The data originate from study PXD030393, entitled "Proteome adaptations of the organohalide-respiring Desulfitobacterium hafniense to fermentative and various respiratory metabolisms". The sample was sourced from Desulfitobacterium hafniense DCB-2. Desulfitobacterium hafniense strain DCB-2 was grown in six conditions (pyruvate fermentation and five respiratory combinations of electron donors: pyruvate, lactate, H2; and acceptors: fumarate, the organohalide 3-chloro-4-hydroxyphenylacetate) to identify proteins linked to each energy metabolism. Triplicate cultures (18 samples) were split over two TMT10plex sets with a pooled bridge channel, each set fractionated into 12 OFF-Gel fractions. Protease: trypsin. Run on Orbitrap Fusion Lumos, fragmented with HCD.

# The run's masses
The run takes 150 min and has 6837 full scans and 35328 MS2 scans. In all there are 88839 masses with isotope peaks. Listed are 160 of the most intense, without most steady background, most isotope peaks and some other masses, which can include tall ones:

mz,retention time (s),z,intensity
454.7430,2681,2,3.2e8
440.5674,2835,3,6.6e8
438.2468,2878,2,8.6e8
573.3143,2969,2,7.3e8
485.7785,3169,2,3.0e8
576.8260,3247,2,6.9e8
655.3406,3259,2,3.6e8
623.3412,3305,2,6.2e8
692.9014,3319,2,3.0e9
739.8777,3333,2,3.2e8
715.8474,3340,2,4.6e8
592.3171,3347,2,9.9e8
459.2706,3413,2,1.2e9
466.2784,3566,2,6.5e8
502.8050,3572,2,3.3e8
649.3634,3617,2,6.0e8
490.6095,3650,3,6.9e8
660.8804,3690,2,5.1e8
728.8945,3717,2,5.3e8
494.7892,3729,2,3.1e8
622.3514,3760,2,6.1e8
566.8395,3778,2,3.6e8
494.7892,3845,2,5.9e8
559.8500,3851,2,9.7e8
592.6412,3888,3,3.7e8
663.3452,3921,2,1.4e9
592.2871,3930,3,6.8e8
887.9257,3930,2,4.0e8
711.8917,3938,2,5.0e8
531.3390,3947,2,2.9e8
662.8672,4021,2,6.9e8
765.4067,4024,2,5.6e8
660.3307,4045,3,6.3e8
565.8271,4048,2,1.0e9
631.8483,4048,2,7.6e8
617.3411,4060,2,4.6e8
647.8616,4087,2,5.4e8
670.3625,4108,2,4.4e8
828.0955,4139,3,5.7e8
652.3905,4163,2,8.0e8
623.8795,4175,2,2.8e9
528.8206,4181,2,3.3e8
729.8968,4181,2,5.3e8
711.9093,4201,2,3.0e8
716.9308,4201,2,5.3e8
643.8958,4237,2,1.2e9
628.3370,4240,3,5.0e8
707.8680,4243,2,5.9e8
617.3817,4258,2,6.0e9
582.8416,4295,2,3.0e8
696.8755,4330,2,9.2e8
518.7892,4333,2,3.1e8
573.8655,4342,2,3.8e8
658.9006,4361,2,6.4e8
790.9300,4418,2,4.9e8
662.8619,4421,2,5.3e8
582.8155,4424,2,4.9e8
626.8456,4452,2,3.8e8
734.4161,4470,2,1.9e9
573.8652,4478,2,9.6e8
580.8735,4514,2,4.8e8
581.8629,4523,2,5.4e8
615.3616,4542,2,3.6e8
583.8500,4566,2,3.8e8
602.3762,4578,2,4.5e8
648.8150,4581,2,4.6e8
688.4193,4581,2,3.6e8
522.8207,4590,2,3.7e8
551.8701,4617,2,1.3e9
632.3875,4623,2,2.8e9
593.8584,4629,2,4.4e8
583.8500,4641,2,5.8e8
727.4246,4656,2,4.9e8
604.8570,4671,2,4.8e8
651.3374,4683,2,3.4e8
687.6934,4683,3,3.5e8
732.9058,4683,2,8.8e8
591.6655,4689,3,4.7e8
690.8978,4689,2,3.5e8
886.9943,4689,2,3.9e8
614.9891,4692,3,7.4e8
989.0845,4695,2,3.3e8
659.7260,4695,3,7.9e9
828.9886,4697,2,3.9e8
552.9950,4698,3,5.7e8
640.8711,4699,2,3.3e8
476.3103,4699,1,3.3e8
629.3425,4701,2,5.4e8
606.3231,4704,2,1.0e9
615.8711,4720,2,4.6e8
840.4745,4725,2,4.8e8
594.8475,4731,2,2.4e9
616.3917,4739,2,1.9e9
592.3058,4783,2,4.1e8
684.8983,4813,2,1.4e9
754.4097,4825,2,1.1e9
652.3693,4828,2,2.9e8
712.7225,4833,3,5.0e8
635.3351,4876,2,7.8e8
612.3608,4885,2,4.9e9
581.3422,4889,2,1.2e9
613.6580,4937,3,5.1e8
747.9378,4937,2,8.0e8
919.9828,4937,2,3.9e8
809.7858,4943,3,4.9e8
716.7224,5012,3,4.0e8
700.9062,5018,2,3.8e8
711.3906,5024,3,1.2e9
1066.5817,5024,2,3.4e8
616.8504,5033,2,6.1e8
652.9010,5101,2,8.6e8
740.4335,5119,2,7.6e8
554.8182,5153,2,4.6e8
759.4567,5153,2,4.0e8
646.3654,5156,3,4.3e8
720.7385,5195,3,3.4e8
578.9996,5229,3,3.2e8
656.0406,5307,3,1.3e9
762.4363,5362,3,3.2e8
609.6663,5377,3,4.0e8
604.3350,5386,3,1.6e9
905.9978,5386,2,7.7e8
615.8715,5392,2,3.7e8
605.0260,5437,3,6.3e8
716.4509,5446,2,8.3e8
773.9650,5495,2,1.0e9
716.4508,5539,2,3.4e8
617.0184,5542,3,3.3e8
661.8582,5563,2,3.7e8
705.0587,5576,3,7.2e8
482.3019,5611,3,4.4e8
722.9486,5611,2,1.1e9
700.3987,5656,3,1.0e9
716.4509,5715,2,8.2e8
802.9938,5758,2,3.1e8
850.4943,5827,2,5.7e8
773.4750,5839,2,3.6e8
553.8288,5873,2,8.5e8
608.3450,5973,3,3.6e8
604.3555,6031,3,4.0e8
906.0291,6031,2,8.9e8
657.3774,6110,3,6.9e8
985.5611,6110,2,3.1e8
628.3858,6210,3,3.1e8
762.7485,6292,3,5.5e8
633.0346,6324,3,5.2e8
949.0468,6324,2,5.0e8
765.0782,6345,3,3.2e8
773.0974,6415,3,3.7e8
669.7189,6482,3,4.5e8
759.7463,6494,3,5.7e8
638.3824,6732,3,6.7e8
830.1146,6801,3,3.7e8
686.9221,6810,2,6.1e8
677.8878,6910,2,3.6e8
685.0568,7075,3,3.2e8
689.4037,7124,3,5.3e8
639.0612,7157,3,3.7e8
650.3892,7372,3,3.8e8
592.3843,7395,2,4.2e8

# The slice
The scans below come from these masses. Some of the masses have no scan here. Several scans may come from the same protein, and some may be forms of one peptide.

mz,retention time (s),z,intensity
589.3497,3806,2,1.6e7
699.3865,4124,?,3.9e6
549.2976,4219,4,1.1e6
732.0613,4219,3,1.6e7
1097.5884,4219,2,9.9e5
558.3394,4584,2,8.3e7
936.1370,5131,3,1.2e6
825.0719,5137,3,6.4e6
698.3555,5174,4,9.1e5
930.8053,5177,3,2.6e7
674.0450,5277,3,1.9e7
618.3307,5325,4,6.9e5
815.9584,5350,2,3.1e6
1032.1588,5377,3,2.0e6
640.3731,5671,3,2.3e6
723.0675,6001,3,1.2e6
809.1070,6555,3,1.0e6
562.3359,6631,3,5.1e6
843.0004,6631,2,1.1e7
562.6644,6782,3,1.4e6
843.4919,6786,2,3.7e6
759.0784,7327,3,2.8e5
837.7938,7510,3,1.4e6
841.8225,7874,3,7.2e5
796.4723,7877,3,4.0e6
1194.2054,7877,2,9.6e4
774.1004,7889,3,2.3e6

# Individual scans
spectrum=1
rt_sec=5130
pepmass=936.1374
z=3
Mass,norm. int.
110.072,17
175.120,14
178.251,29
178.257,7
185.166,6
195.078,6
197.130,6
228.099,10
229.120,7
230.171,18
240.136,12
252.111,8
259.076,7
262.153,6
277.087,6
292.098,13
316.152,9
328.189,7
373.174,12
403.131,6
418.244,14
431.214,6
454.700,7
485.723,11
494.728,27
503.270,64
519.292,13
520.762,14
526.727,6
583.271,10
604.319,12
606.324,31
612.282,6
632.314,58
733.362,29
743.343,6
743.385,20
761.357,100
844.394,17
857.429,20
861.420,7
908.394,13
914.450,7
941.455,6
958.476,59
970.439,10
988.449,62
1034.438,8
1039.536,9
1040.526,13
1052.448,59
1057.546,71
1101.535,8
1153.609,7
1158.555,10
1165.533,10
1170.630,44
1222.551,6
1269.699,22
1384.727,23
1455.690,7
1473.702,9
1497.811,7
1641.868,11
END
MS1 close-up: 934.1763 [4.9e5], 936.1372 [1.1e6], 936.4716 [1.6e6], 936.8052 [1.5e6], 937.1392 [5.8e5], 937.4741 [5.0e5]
Peptide matches:
* (+229.16)-GTDEEM(+31.99)QIGSLDVIVTNHSTGVSR (prob. 0.90)
Protein: Uncharacterized protein (Dhaf_3280, B8G2E8)
Peaks accounted for: immonium H = 110.072; y1 = 175.120; internal LD = 229.120; whole tag = 230.171; internal NH = 252.111; y2 = 262.153; internal M(+31.99)Q = 292.098; internal SLD = 316.152; internal LDV = 328.189; internal GSLD = 373.174; y4 = 418.244; b3 = 503.270; y5 = 519.292; y10-NH3++ = 520.762; a4 = 604.319; y6 = 606.324; b4 = 632.314; a5 = 733.362; b5-H2O = 743.343; y7 = 743.385; b5 = 761.357; y8 = 857.429; y9-NH3 = 941.455; y9 = 958.476; b7-H2O = 1034.438; y10-H2O = 1039.536; y10-NH3 = 1040.526; b7 = 1052.448; y10 = 1057.546; y11-NH3 = 1153.609; b8 = 1165.533; y11 = 1170.630; b9 = 1222.551; y12 = 1269.699; y13 = 1384.727; y14 = 1497.811; y16 = 1641.868

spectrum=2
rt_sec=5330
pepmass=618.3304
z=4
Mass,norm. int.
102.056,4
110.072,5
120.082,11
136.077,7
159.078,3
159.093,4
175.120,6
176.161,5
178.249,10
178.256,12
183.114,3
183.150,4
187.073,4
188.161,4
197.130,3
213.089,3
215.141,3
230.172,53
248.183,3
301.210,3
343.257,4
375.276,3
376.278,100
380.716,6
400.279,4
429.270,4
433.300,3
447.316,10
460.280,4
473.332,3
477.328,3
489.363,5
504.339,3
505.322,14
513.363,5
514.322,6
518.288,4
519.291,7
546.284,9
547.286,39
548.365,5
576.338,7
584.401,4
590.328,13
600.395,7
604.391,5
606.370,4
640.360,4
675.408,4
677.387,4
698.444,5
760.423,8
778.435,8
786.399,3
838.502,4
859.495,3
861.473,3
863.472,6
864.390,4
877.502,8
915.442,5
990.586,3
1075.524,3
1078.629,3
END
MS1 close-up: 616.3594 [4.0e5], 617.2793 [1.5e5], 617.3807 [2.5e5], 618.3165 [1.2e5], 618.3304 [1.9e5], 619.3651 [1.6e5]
Peptide matches:
* (+229.16)-AQFVADSGADPLAC(+57.02)PHLDK(+229.16) (prob. 0.98)
Protein: Sigma54 specific transcriptional regulator, Fis family (Dhaf_1900, B8FQQ1)
Peaks accounted for: immonium H = 110.072; immonium F = 120.082; whole tag = 230.172; b1 = 301.210; y1 = 376.278; b2 = 429.270; b3 = 576.338; y3 = 604.391; y9++ = 640.360; b4 = 675.408; y5 = 838.502; b6 = 861.473

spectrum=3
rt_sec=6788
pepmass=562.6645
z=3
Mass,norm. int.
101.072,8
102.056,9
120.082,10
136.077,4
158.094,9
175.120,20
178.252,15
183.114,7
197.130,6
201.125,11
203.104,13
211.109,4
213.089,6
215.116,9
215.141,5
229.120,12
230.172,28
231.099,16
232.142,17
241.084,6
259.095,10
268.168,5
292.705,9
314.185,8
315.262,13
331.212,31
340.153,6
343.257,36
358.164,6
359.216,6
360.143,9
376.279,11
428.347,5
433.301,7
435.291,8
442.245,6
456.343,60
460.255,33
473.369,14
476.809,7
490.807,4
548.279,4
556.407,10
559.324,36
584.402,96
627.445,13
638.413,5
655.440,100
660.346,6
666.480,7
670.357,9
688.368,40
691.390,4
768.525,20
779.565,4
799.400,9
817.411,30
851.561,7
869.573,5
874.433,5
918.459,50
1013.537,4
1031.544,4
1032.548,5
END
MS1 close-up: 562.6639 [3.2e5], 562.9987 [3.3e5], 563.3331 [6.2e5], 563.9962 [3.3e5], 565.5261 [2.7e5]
Peptide matches:
* (+229.16)-IIQALTQ(+0.98)EVEVGR (prob. 0.99)
Protein: Polyribonucleotide nucleotidyltransferase (pnp, B8FR00)
Peaks accounted for: immonium Q = 101.072; immonium E = 102.056; y1-NH3 = 158.094; y1 = 175.120; internal LT-H2O = 197.130; internal EV-CO = 201.125; internal TQ(+0.98)-CO = 203.104; internal EV-H2O = 211.109; internal TQ(+0.98)-H2O = 213.089; y2-NH3 = 215.116; internal LT = 215.141; internal EV = 229.120; whole tag = 230.172; internal TQ(+0.98) = 231.099; y2 = 232.142; internal Q(+0.98)E-H2O = 241.084; internal Q(+0.98)E = 259.095; y3-NH3 = 314.185; a1 = 315.262; y3 = 331.212; internal Q(+0.98)EV-H2O = 340.153; b1 = 343.257; internal Q(+0.98)EV = 358.164; internal TQ(+0.98)E = 360.143; a2 = 428.347; y4-H2O = 442.245; b2 = 456.343; y4 = 460.255; a3 = 556.407; y5 = 559.324; b3 = 584.402; a4 = 627.445; b4-NH3 = 638.413; b4 = 655.440; y6-H2O = 670.357; y6 = 688.368; b5 = 768.525; y7-H2O = 799.400; y7 = 817.411; b6-H2O = 851.561; b6 = 869.573; y8 = 918.459; y9-H2O = 1013.537; y9 = 1031.544; y9 isotope = 1032.548

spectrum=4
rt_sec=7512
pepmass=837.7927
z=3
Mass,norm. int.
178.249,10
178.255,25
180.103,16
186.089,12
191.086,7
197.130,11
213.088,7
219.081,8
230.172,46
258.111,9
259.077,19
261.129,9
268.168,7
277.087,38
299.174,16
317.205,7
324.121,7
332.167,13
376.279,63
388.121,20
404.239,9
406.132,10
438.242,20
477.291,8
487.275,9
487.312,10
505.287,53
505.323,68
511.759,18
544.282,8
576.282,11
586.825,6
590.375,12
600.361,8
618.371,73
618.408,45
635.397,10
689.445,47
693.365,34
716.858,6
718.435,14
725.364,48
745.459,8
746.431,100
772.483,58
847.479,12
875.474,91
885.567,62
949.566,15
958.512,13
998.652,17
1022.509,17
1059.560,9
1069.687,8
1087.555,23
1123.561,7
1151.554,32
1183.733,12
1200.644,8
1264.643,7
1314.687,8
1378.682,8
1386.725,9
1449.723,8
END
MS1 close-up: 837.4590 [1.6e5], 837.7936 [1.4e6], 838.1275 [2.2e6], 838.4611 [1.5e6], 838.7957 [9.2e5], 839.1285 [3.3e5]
Peptide matches:
* (+229.16)-SSTLQEM(+15.99)ELNAIIM(+15.99)ALEK(+229.16) (prob. 0.99)
Protein: Sigma54 specific transcriptional regulator, Fis family (Dhaf_1900, B8FQQ1)
Peaks accounted for: internal NA = 186.089; internal M(+15.99)A-CO = 191.086; internal M(+15.99)A = 219.081; whole tag = 230.172; internal QE = 258.111; internal EM(+15.99)-H2O = 259.077; internal IM(+15.99) = 261.129; internal EM(+15.99) = 277.087; internal LNA = 299.174; b1 = 317.205; internal IM(+15.99)A = 332.167; y1 = 376.279; internal EM(+15.99)E-H2O = 388.121; b2 = 404.239; internal EM(+15.99)E = 406.132; a3 = 477.291; b3-H2O = 487.275; y2-H2O = 487.312; b3 = 505.287; y2 = 505.323; a4 = 590.375; b4-H2O = 600.361; b4 = 618.371; y3 = 618.408; y4 = 689.445; a5 = 718.435; b5 = 746.431; y5-CH4SO = 772.483; a6 = 847.479; b6 = 875.474; y6-CH4SO = 885.567; y6 = 949.566; b7-CH4SO = 958.512; y7-CH4SO = 998.652; b7 = 1022.509; y8-CH4SO = 1069.687; b8-CH4SO = 1087.555; a8 = 1123.561; b8 = 1151.554; y9-CH4SO = 1183.733; b9-CH4SO = 1200.644; b9 = 1264.643; b10-CH4SO = 1314.687; b10 = 1378.682; b11 = 1449.723

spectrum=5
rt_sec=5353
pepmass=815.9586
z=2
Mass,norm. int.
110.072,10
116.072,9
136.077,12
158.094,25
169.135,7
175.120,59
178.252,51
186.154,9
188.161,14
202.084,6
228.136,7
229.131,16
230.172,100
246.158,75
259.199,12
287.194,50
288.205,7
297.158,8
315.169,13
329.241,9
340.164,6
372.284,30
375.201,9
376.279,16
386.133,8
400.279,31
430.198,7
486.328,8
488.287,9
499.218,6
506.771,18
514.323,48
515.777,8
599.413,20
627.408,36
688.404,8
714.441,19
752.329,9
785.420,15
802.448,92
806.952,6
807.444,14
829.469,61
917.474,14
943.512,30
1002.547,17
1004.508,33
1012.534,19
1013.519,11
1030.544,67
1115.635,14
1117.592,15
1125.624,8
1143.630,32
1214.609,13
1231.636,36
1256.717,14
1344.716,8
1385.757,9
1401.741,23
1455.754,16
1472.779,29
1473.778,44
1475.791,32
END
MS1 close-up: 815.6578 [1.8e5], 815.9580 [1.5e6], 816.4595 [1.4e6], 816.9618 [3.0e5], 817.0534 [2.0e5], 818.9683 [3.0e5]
Peptide matches:
* (+229.16)-GINLSDNSLIEAR (prob. 0.99)
Protein: Sigma54 specific transcriptional regulator, Fis family (Dhaf_1900, B8FQQ1)
Peaks accounted for: y1-NH3 = 158.094; y1 = 175.120; internal NS = 202.084; internal IN = 228.136; y2-NH3 = 229.131; whole tag = 230.172; y2 = 246.158; a1 = 259.199; b1 = 287.194; internal NLS-H2O = 297.158; internal NLS = 315.169; a2 = 372.284; y3 = 375.201; b2 = 400.279; internal NLSD = 430.198; a3 = 486.328; y4 = 488.287; b3 = 514.323; a4 = 599.413; b4 = 627.408; y6 = 688.404; b5 = 714.441; y7-NH3 = 785.420; y7 = 802.448; parent-H2O++ = 806.952; parent-NH3++ = 807.444; b6 = 829.469; y8 = 917.474; b7 = 943.512; a8 = 1002.547; y9 = 1004.508; b8-H2O = 1012.534; b8-NH3 = 1013.519; b8 = 1030.544; a9 = 1115.635; y10 = 1117.592; b9-H2O = 1125.624; b9 = 1143.630; y11-NH3 = 1214.609; y11 = 1231.636; b10 = 1256.717; y12 = 1344.716; b11 = 1385.757

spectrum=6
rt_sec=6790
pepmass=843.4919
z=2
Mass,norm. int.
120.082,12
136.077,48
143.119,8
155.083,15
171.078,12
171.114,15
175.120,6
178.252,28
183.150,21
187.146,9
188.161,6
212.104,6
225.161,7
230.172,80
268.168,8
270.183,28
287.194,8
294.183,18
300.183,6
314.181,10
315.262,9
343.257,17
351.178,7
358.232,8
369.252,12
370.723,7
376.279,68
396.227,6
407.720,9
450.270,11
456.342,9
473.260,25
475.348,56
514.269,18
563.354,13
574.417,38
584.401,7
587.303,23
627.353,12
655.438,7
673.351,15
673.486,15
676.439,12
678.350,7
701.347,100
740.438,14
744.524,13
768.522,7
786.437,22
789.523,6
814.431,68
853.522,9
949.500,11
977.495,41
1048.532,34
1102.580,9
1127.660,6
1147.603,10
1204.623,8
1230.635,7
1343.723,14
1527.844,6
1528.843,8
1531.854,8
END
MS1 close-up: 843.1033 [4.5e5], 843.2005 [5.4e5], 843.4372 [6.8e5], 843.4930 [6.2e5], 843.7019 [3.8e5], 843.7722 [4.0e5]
Same neutral mass as scan 3, in a different charge state and at about the same time. Shared peaks include that scan's b1, b2, b3, b4, b5 and y1.
Peptide matches:
* (+229.16)-IIQALTQ(+0.98)EVEVGR (prob. 0.85)
Protein: Polyribonucleotide nucleotidyltransferase (pnp, B8FR00)
Peaks accounted for: y1 = 175.120; whole tag = 230.172; y3-NH3 = 314.181; a1 = 315.262; b1 = 343.257; b2 = 456.342; b3 = 584.401; b4 = 655.438; b5 = 768.522; y10 = 1102.580; b8 = 1127.660; y11 = 1230.635; y12 = 1343.723

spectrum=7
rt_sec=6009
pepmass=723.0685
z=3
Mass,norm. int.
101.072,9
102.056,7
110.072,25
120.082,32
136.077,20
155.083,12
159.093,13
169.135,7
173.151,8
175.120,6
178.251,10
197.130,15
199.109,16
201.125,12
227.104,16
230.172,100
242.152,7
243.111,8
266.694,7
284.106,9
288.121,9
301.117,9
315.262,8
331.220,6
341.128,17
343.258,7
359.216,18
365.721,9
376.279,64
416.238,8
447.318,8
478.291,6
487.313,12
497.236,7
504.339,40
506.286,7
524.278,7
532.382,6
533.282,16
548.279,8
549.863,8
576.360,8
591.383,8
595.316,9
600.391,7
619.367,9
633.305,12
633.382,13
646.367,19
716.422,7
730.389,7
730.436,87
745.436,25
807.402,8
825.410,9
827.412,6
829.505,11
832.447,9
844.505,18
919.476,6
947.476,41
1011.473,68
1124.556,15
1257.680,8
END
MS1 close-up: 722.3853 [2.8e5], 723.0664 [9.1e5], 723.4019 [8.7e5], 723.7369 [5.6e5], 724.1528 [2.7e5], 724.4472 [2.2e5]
Peptide matches:
* (+229.16)-FM(+15.99)AETADILTVPEQK(+229.16) (prob. 0.99)
Protein: Quinolinate synthase (nadA, B8FY93)
Peaks accounted for: immonium Q = 101.072; immonium E = 102.056; immonium F = 120.082; whole tag = 230.172; internal TAD = 288.121; y4++ = 365.721; y1 = 376.279; y2-NH3 = 487.313; y2 = 504.339; b2 = 524.278; b3 = 595.316; y3 = 633.382; y4 = 730.436; b5-H2O = 807.402; b5 = 825.410; y5 = 829.505; b6-CH4SO = 832.447; b7-CH4SO = 947.476; b7 = 1011.473; b8 = 1124.556

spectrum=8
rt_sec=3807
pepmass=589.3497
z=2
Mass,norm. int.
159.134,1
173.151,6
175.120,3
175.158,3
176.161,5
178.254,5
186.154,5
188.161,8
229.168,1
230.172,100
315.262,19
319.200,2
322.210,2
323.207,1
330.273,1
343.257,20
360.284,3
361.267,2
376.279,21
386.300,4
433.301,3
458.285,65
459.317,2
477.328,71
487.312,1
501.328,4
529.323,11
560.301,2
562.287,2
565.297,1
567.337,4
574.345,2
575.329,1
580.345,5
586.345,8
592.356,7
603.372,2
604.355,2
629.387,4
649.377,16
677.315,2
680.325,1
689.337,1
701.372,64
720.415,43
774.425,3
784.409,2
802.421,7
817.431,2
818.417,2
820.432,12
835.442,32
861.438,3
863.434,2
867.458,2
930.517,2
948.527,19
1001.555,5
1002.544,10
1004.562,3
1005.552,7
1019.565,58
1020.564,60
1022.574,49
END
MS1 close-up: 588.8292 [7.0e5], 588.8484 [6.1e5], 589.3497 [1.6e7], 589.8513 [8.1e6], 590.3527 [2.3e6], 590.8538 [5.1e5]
Peptide matches:
* (+229.16)-LDAGDTK(+229.16) (prob. 0.99)
Protein: Uncharacterized protein (Dhaf_3280, B8G2E8)
Peaks accounted for: whole tag = 230.172; a1 = 315.262; b1 = 343.257; y1 = 376.279; b2 = 458.285; y2-H2O = 459.317; y2 = 477.328; a3 = 501.328; b3 = 529.323; y3-H2O = 574.345; y3-NH3 = 575.329; parent-H2O++ = 580.345; b4 = 586.345; y3 = 592.356; y4 = 649.377; b5 = 701.372; y5 = 720.415; a6 = 774.425; b6-H2O = 784.409; b6 = 802.421; y6-H2O = 817.431; y6-NH3 = 818.417; y6 = 835.442

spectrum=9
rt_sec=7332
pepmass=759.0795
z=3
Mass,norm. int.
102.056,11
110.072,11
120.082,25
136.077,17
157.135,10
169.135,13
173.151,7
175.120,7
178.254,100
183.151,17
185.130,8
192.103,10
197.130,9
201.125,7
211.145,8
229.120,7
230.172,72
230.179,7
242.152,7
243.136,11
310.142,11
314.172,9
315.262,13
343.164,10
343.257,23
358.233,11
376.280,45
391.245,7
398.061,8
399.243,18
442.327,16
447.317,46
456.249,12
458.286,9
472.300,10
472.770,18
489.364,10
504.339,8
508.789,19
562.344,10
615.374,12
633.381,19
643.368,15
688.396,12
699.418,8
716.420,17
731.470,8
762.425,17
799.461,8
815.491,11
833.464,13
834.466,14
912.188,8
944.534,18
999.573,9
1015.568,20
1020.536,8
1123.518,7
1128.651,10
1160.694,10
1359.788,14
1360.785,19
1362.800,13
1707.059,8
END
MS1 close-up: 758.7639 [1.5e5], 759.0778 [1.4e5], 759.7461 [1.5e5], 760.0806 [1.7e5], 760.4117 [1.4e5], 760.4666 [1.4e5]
Peptide matches: no confident match

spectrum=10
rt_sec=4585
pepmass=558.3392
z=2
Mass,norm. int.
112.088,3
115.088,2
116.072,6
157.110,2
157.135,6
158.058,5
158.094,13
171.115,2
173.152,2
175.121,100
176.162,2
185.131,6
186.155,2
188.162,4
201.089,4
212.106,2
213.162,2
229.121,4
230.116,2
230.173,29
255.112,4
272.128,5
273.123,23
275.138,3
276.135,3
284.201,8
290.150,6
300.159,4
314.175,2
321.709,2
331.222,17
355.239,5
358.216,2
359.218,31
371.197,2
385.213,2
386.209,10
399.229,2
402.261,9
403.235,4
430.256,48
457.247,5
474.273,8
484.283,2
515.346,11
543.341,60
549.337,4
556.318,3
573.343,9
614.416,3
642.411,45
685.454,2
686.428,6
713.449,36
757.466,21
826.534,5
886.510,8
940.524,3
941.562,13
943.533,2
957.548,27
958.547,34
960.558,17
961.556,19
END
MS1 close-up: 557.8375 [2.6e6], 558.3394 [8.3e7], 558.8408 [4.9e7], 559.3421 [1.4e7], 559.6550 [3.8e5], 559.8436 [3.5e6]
Peptide matches:
* (+229.16)-EAIVALDR (prob. 0.99)
Protein: Quinolinate synthase (nadA, B8FY93)
Peaks accounted for: immonium R-NH3 = 112.088; y1-H2O = 157.110; internal AI-CO = 157.135; y1-NH3 = 158.094; internal VA = 171.115; y1 = 175.121; internal AI = 185.131; internal IV = 213.162; internal LD = 229.121; whole tag = 230.173; y2-NH3 = 273.123; internal AIV = 284.201; y2 = 290.150; internal ALD = 300.159; a1 = 331.222; internal AIVA = 355.239; b1 = 359.218; y3-NH3 = 386.209; internal VALD = 399.229; a2 = 402.261; y3 = 403.235; b2 = 430.256; y4-NH3 = 457.247; y4 = 474.273; a3 = 515.346; b3 = 543.341; parent-H2O++ = 549.337; y5-NH3 = 556.318; y5 = 573.343; a4 = 614.416; b4 = 642.411; a5 = 685.454; y6 = 686.428; b5 = 713.449; y7 = 757.466; b6 = 826.534; b7 = 941.562

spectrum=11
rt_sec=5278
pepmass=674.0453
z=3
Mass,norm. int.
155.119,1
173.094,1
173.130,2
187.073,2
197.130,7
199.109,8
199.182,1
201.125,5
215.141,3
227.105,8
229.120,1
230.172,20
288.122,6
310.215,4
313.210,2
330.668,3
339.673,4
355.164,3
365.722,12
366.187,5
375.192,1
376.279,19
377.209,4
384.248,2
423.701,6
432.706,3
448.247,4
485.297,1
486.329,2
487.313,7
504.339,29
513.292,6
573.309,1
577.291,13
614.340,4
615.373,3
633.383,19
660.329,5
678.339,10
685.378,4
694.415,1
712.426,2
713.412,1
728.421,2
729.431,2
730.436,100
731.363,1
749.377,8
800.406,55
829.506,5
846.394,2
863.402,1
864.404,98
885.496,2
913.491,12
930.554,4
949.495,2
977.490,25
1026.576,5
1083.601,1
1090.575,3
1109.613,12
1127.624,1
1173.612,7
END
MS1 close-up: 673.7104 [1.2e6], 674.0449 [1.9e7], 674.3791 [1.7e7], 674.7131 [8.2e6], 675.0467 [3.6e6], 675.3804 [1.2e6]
Compared with scan 7, the neutral mass is about 147.07 Da lighter. Shared peaks include that scan's y1, y2, y3, y4, y4++ and y5. Moved by the same mass: scan 7's b2 to 377.209 (b1 here), b3 to 448.247 (b2 here), b5 to 678.339 (b4 here), b7 to 864.404 (b6 here), b8 to 977.490 (b7 here).
Peptide matches:
* (+229.16)-M(+15.99)AETADILTVPEQK(+229.16) (prob. 0.99)
Protein: Quinolinate synthase (nadA, B8FY93)
Peaks accounted for: internal TA = 173.094; internal TV-CO = 173.130; internal AD = 187.073; internal VP = 197.130; internal PE-CO = 199.109; internal TV = 201.125; internal LT = 215.141; internal PE = 227.105; internal DI = 229.120; whole tag = 230.172; internal TAD = 288.122; internal PEQ = 355.164; y4++ = 365.722; y1 = 376.279; b1 = 377.209; b2-CH4SO = 384.248; b2 = 448.247; y2-H2O = 486.329; y2-NH3 = 487.313; y2 = 504.339; b3-CH4SO = 513.292; b3 = 577.291; b4-CH4SO = 614.340; y3-H2O = 615.373; y3 = 633.383; b4-H2O = 660.329; b4 = 678.339; b5-CH4SO = 685.378; y4-H2O = 712.426; y4-NH3 = 713.412; y4 = 730.436; b5-H2O = 731.363; b5 = 749.377; b6-CH4SO = 800.406; y5 = 829.506; b6-H2O = 846.394; b6 = 864.404; b7-CH4SO = 913.491; y6 = 930.554; a7 = 949.495; b7 = 977.490; b8-CH4SO = 1026.576; b8 = 1090.575; b9-CH4SO = 1127.624; b9-H2O = 1173.612

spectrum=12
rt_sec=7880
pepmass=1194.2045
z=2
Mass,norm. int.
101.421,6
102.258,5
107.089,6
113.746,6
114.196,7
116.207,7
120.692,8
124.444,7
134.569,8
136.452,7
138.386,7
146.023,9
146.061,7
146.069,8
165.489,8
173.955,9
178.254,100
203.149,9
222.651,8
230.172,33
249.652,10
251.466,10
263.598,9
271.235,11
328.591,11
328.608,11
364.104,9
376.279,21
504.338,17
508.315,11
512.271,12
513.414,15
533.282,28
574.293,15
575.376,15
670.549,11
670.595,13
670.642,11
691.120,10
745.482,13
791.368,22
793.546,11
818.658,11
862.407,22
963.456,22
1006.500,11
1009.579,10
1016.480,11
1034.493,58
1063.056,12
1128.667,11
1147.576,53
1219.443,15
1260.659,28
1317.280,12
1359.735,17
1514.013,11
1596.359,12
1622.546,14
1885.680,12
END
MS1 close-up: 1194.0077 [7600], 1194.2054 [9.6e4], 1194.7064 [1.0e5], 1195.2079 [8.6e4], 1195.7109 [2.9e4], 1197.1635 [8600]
Peptide matches:
* (+229.16)-STDEEATALLVVALAVAQK(+229.16) (prob. 0.99)
Protein: Uncharacterized protein (Dhaf_3280, B8G2E8)
Peaks accounted for: whole tag = 230.172; y1 = 376.279; y2 = 504.338; b3 = 533.282; y3 = 575.376; y5 = 745.482; b5 = 791.368; b6 = 862.407; b7 = 963.456; a8 = 1006.500; b8-H2O = 1016.480; b8 = 1034.493; b9 = 1147.576; b10 = 1260.659; b11 = 1359.735

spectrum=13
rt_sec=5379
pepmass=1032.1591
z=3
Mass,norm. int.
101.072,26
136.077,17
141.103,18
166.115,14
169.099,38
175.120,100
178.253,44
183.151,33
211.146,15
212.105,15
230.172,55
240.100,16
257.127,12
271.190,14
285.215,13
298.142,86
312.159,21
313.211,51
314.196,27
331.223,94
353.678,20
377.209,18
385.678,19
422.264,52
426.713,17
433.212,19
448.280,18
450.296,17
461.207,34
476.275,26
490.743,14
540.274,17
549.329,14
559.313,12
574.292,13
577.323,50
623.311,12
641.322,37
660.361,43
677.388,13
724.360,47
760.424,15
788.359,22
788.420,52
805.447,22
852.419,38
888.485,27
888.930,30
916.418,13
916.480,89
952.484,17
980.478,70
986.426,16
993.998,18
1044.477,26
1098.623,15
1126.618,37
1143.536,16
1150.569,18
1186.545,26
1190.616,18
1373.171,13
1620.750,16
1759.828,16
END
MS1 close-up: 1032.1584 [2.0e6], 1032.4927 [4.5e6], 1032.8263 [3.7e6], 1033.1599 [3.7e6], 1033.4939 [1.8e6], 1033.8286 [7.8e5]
Peptide matches:
* (+229.16)-M(+31.99)YTMQQPLPAEYLSLSEEEM(+15.99)DRR (prob. 0.20)
* (+229.16)-MYTM(+31.99)QQPLPAEYLSLSEEEM(+15.99)DRR (prob. 0.05)
* (+229.16)-M(+31.99)YTMQQP(+15.99)LPAEYLSLSEEEMDRR (prob. 0.05)
* (+229.16)-M(+31.99)YTMQQPLP(+15.99)AEYLSLSEEEMDRR (prob. 0.05)
Protein: Quinolinate synthase (nadA, B8FY93), if the peptide is right
Fragments explained for the first candidate: immonium Q = 101.072; immonium Y = 136.077; y2++ = 166.115; y1 = 175.120; whole tag = 230.172; y2-H2O = 313.211; y2-NH3 = 314.196; y2 = 331.223; b4 = 788.359; b5 = 916.418; b6 = 1044.477

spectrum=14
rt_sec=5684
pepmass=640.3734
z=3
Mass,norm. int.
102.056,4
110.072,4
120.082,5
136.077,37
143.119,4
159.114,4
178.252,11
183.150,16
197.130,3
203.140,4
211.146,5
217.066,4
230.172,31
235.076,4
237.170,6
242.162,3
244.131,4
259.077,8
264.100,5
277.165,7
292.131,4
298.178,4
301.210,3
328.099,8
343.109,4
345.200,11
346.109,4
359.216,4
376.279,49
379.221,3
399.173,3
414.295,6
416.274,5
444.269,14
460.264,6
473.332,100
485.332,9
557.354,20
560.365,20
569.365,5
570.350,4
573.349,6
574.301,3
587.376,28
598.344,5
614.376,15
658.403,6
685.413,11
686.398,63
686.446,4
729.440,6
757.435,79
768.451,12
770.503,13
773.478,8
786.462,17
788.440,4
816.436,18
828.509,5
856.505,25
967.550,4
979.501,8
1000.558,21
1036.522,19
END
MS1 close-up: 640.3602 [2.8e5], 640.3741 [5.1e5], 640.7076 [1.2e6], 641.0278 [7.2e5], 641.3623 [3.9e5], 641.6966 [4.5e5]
Peptide matches:
* (+229.16)-ETLNEYGIPISPK(+229.16) (prob. 0.99)
Protein: Uncharacterized protein (Dhaf_3280, B8G2E8)
Peaks accounted for: immonium E = 102.056; immonium Y = 136.077; whole tag = 230.172; y2++ = 237.170; internal PIS = 298.178; b1 = 359.216; y1 = 376.279; b2 = 460.264; y2 = 473.332; y3 = 560.365; b3 = 573.349; y5 = 770.503; a5 = 788.440; b5 = 816.436; b6 = 979.501; b7 = 1036.522

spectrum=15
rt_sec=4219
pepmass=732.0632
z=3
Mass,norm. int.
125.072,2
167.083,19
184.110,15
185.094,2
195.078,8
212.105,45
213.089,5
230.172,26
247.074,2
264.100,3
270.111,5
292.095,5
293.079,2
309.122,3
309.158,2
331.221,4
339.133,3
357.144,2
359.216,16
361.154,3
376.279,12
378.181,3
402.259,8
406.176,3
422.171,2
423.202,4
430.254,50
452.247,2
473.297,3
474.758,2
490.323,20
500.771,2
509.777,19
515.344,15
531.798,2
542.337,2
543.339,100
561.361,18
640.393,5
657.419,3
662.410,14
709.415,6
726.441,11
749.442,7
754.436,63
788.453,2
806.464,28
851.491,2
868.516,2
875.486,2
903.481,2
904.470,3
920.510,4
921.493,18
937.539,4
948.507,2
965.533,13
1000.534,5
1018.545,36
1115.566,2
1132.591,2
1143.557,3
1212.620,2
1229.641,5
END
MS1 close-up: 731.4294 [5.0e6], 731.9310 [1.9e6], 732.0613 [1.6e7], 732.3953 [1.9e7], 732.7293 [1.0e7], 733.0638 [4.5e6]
Peptide matches:
* (+229.16)-EALPNPNPNPN(+0.98)GSTANK(+229.16) (prob. 0.99)
Protein: Polyribonucleotide nucleotidyltransferase (pnp, B8FR00)
Peaks accounted for: internal PN-CO = 184.110; internal PN(+0.98)-CO = 185.094; internal PN = 212.105; internal PN(+0.98) = 213.089; whole tag = 230.172; internal PN(+0.98)G = 270.111; internal PNP = 309.158; a1 = 331.221; internal PN(+0.98)GS = 357.144; b1 = 359.216; y1 = 376.279; a2 = 402.259; internal PNPN = 423.202; b2 = 430.254; y7-H2O++ = 452.247; y2-NH3 = 473.297; y2 = 490.323; y8-H2O++ = 500.771; y8++ = 509.777; a3 = 515.344; b3 = 543.339; y3 = 561.361; b4 = 640.393; y4 = 662.410; a5 = 726.441; y5 = 749.442; b5 = 754.436; y6-H2O = 788.453; y6 = 806.464; b6 = 851.491; y7-H2O = 903.481; y7-NH3 = 904.470; y7 = 921.493; a7 = 937.539; b7-NH3 = 948.507; b7 = 965.533; y8-H2O = 1000.534; y8 = 1018.545; y9-NH3 = 1115.566; y9 = 1132.591; y10-NH3 = 1212.620; y10 = 1229.641

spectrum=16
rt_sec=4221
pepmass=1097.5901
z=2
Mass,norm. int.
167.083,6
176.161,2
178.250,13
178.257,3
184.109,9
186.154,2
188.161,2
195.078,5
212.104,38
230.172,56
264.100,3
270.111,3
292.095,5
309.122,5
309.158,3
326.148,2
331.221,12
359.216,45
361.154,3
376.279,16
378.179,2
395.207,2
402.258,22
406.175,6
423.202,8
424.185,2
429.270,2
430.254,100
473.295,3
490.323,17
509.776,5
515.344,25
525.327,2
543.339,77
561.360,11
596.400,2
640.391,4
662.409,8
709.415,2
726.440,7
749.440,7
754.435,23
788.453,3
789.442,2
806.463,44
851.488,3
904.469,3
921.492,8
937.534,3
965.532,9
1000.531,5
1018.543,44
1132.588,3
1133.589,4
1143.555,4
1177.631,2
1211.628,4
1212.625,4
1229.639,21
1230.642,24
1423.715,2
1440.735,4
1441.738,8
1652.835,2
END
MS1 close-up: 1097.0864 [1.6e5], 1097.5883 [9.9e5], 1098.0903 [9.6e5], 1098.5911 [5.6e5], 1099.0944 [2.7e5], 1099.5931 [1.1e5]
Same neutral mass as scan 15, in a different charge state and at about the same time. Shared peaks include scan 15's y4, y5, y6, y7, y8, y8++, y9 and y10.
Peptide matches:
* (+229.16)-EALPNPNPNPN(+0.98)GSTANK(+229.16) (prob. 0.99)
Protein: Polyribonucleotide nucleotidyltransferase (pnp, B8FR00)
Peaks accounted for: internal PN-CO = 184.109; internal PN = 212.104; whole tag = 230.172; internal PN(+0.98)G = 270.111; internal PNP = 309.158; internal NPN = 326.148; a1 = 331.221; b1 = 359.216; y1 = 376.279; a2 = 402.258; internal PNPN = 423.202; internal PNPN(+0.98) = 424.185; b2 = 430.254; y2-NH3 = 473.295; y2 = 490.323; y8++ = 509.776; a3 = 515.344; b3-H2O = 525.327; b3 = 543.339; y3 = 561.360; b4 = 640.391; y4 = 662.409; a5 = 726.440; y5 = 749.440; b5 = 754.435; y6-H2O = 788.453; y6-NH3 = 789.442; y6 = 806.463; b6 = 851.488; y7-NH3 = 904.469; y7 = 921.492; a7 = 937.534; b7 = 965.532; y8-H2O = 1000.531; y8 = 1018.543; y9 = 1132.588; y9 isotope = 1133.589; y10-H2O = 1211.628; y10-NH3 = 1212.625; y10 = 1229.639; y10 isotope = 1230.642; y12-NH3 = 1423.715; y12 = 1440.735

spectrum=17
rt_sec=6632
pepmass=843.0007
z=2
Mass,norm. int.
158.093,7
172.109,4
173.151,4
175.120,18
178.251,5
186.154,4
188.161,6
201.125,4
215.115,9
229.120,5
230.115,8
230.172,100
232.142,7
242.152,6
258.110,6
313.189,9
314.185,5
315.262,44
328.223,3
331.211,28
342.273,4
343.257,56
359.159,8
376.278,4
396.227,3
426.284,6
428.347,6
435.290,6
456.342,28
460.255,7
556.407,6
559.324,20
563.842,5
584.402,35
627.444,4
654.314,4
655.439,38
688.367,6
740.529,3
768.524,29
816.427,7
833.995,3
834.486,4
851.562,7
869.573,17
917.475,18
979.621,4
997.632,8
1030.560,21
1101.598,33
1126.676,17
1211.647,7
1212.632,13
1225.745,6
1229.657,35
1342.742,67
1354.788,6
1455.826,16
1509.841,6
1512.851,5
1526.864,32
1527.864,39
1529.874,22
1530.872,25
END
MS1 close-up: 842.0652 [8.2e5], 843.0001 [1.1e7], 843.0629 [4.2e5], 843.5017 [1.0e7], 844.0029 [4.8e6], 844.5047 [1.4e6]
Compared with scan 6, the neutral mass is about 0.98 Da lighter. Shared peaks include that scan's b1, b2, b3, b4, b5 and y1. Moved by the same mass: scan 6's b8 to 1126.676, y10 to 1101.598, y11 to 1229.657, y12 to 1342.742.
Peptide matches:
* (+229.16)-IIQALTQEVEVGR (prob. 0.99)
Protein: Polyribonucleotide nucleotidyltransferase (pnp, B8FR00)
Peaks accounted for: y1-NH3 = 158.093; y1 = 175.120; internal EV-CO = 201.125; y2-NH3 = 215.115; internal EV = 229.120; internal TQ = 230.115; whole tag = 230.172; y2 = 232.142; internal IQ = 242.152; internal QE = 258.110; internal IQA = 313.189; y3-NH3 = 314.185; a1 = 315.262; y3 = 331.211; b1 = 343.257; internal TQE = 359.159; a2 = 428.347; b2 = 456.342; y4 = 460.255; a3 = 556.407; y5 = 559.324; b3 = 584.402; a4 = 627.444; b4 = 655.439; y6 = 688.367; a5 = 740.529; b5 = 768.524; y7 = 816.427; parent-H2O++ = 833.995; parent-NH3++ = 834.486; b6-H2O = 851.562; b6 = 869.573; y8 = 917.475; b7-H2O = 979.621; b7 = 997.632; y9 = 1030.560; y10 = 1101.598; b8 = 1126.676; y11-H2O = 1211.647; y11-NH3 = 1212.632; b9 = 1225.745; y11 = 1229.657; y12 = 1342.742; b10 = 1354.788

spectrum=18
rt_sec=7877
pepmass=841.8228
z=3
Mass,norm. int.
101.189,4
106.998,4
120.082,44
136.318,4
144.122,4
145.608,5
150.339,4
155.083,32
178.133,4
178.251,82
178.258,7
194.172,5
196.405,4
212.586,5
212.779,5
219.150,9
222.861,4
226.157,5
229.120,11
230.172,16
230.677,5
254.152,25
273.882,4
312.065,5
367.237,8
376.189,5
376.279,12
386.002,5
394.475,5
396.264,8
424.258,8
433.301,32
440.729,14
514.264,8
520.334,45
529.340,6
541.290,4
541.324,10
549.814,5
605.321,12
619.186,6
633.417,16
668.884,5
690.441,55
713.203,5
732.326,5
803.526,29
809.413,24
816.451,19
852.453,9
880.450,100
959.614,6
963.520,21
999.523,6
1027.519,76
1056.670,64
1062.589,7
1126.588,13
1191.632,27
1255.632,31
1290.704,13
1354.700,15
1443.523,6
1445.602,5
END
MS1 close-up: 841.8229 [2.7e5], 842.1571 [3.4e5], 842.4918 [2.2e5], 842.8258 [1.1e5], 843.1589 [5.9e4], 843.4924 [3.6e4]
Peptide matches:
* (+229.16)-IM(+15.99)DFGAFVEVIPGVLGLSGK(+229.16) (prob. 0.99)
Protein: Polyribonucleotide nucleotidyltransferase (pnp, B8FR00)
Peaks accounted for: immonium F = 120.082; internal PG = 155.083; internal VE = 229.120; whole tag = 230.172; internal PGV = 254.152; internal VIPG = 367.237; internal FVE = 376.189; y1 = 376.279; internal PGVLG = 424.258; y2 = 433.301; y3 = 520.334; b3-CH4SO = 541.324; b3 = 605.321; y4 = 633.417; y5 = 690.441; y6 = 803.526; b5 = 809.413; b6-CH4SO = 816.451; a6 = 852.453; b6 = 880.450; y8 = 959.614; b7-CH4SO = 963.520; a7 = 999.523; b7 = 1027.519; y9 = 1056.670; b8-CH4SO = 1062.589; b8 = 1126.588; b9-CH4SO = 1191.632; b9 = 1255.632; b10-CH4SO = 1290.704; b10 = 1354.700

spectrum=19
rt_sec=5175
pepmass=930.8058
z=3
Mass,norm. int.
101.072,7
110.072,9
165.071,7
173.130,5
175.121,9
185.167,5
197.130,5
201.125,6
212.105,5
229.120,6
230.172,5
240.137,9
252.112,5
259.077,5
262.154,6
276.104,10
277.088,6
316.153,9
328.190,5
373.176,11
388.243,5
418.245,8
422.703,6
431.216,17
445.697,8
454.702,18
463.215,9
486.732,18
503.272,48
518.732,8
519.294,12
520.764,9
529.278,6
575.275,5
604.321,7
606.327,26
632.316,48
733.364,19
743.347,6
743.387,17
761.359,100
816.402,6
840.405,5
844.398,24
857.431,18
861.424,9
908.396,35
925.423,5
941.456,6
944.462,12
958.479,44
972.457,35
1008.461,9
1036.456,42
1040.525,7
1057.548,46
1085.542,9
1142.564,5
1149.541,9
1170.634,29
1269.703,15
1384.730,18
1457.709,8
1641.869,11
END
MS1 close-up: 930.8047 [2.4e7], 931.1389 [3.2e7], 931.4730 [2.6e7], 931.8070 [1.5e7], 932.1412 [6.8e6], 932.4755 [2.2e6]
Compared with scan 1, this peptide measures about 15.99 Da lighter. Recurring here: that scan's y7, y8, y9, y10, y11, y12, y13 and y16. Shifted by that mass: that scan's b7 to 1036.456, b8 to 1149.541.
Peptide matches:
* (+229.16)-GTDEEM(+15.99)QIGSLDVIVTNHSTGVSR (prob. 0.99)
Protein: Uncharacterized protein (Dhaf_3280, B8G2E8)
Peaks accounted for: immonium Q = 101.072; immonium H = 110.072; internal SL-CO = 173.130; y1 = 175.121; internal SL = 201.125; internal LD = 229.120; whole tag = 230.172; internal NH = 252.112; internal EM(+15.99)-H2O = 259.077; y2 = 262.154; internal M(+15.99)Q = 276.104; internal EM(+15.99) = 277.088; internal SLD = 316.153; internal LDV = 328.190; internal GSLD = 373.176; b2 = 388.243; y4 = 418.245; b3 = 503.272; y5 = 519.294; y10-NH3++ = 520.764; y10++ = 529.278; a4 = 604.321; y6 = 606.327; b4 = 632.316; a5 = 733.364; b5-H2O = 743.347; y7 = 743.387; b5 = 761.359; y8-NH3 = 840.405; b6-CH4SO = 844.398; y8 = 857.431; b6 = 908.396; y9-NH3 = 941.456; y9 = 958.479; b7-CH4SO = 972.457; a7 = 1008.461; b7 = 1036.456; y10-NH3 = 1040.525; y10 = 1057.548; b8-CH4SO = 1085.542; b9-CH4SO = 1142.564; b8 = 1149.541; y11 = 1170.634; y12 = 1269.703; y13 = 1384.730; b12-CH4SO = 1457.709; y16 = 1641.869

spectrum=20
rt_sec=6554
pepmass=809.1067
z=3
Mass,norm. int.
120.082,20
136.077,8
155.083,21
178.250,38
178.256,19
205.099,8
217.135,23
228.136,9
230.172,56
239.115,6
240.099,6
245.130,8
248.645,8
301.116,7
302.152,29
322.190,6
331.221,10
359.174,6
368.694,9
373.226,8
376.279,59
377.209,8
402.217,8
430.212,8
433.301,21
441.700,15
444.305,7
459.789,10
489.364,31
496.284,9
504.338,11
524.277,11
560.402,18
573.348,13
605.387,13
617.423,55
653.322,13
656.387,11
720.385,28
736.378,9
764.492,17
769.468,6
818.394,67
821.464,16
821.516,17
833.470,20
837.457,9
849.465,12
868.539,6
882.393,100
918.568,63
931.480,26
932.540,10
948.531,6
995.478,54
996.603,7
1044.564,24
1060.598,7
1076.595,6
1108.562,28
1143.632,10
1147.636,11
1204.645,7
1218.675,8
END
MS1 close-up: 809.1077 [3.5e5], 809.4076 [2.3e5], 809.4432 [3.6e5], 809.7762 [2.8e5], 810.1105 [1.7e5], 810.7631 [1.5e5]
Peptide matches:
* (+229.16)-M(+15.99)FENDILVAGGDPGFGAIK(+229.16) (prob. 0.99)
Protein: Uncharacterized protein (Dhaf_3280, B8G2E8)
Peaks accounted for: immonium F = 120.082; internal PG = 155.083; internal GF = 205.099; internal VAG = 228.136; whole tag = 230.172; internal AGGD = 301.116; internal PGF = 302.152; internal PGFG = 359.174; y1 = 376.279; b1 = 377.209; internal PGFGA = 430.212; y7++ = 459.789; y2 = 489.364; a2 = 496.284; b2 = 524.277; y3 = 560.402; y4 = 617.423; b3 = 653.322; y5 = 764.492; b5-CH4SO = 818.394; y15-NH3++ = 821.464; y6 = 821.516; b5 = 882.393; y7 = 918.568; b6-CH4SO = 931.480; b6 = 995.478; b7-CH4SO = 1044.564; b7 = 1108.562; b8-CH4SO = 1143.632; y10 = 1147.636; y11 = 1218.675

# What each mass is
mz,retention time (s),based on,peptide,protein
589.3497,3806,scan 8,(+229.16)-LDAGDTK(+229.16),Uncharacterized protein (B8G2E8)
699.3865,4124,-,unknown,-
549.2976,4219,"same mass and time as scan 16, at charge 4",(+229.16)-EALPNPNPNPN(+0.98)GSTANK(+229.16),pnp
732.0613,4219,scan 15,(+229.16)-EALPNPNPNPN(+0.98)GSTANK(+229.16),pnp
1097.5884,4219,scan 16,(+229.16)-EALPNPNPNPN(+0.98)GSTANK(+229.16),pnp
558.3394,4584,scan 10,(+229.16)-EAIVALDR,nadA
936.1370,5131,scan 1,(+229.16)-GTDEEM(+31.99)QIGSLDVIVTNHSTGVSR,Uncharacterized protein (B8G2E8)
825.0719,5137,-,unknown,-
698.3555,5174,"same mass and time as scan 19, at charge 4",(+229.16)-GTDEEM(+15.99)QIGSLDVIVTNHSTGVSR,Uncharacterized protein (B8G2E8)
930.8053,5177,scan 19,(+229.16)-GTDEEM(+15.99)QIGSLDVIVTNHSTGVSR,Uncharacterized protein (B8G2E8)
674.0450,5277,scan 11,(+229.16)-M(+15.99)AETADILTVPEQK(+229.16),nadA
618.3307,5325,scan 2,(+229.16)-AQFVADSGADPLAC(+57.02)PHLDK(+229.16),"Sigma54 specific transcriptional regulator, Fis family (B8FQQ1)"
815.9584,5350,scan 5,(+229.16)-GINLSDNSLIEAR,"Sigma54 specific transcriptional regulator, Fis family (B8FQQ1)"
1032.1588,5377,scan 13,(+229.16)-M(+31.99)YTMQQPLPAEYLSLSEEEM(+15.99)DRR (only a guess),"nadA, if the peptide is right"
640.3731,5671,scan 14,(+229.16)-ETLNEYGIPISPK(+229.16),Uncharacterized protein (B8G2E8)
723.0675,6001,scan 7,(+229.16)-FM(+15.99)AETADILTVPEQK(+229.16),nadA
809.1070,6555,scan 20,(+229.16)-M(+15.99)FENDILVAGGDPGFGAIK(+229.16),Uncharacterized protein (B8G2E8)
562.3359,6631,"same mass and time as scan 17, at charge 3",(+229.16)-IIQALTQEVEVGR,pnp
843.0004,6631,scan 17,(+229.16)-IIQALTQEVEVGR,pnp
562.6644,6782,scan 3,(+229.16)-IIQALTQ(+0.98)EVEVGR,pnp
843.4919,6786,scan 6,(+229.16)-IIQALTQ(+0.98)EVEVGR,pnp
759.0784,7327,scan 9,unknown,-
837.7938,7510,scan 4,(+229.16)-SSTLQEM(+15.99)ELNAIIM(+15.99)ALEK(+229.16),"Sigma54 specific transcriptional regulator, Fis family (B8FQQ1)"
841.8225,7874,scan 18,(+229.16)-IM(+15.99)DFGAFVEVIPGVLGLSGK(+229.16),pnp
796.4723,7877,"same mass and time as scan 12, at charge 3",(+229.16)-STDEEATALLVVALAVAQK(+229.16),Uncharacterized protein (B8G2E8)
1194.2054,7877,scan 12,(+229.16)-STDEEATALLVVALAVAQK(+229.16),Uncharacterized protein (B8G2E8)
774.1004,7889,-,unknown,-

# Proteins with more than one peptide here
- Scans 1, 8, 12, 14, 19 and 20: 5 peptides of Uncharacterized protein (Dhaf_3280, B8G2E8). These scans cover residues 1-26, 52-75, 100-118 and 184-196 of its 369 residues.
- Scans 2, 4 and 5: 3 peptides of Sigma54 specific transcriptional regulator, Fis family (Dhaf_1900, B8FQQ1). These scans cover residues 34-52, 627-639 and 672-689 of its 717 residues.
- Scans 3, 6, 15, 16, 17 and 18: 3 peptides of Polyribonucleotide nucleotidyltransferase (pnp, B8FR00). These scans cover residues 616-628, 637-656 and 702-718 of its 723 residues.
- Scans 7, 10 and 11: 3 peptides of Quinolinate synthase (nadA, B8FY93). These scans cover residues 79-93 and 347-354 of its 360 residues. Scan 13 may belong here too.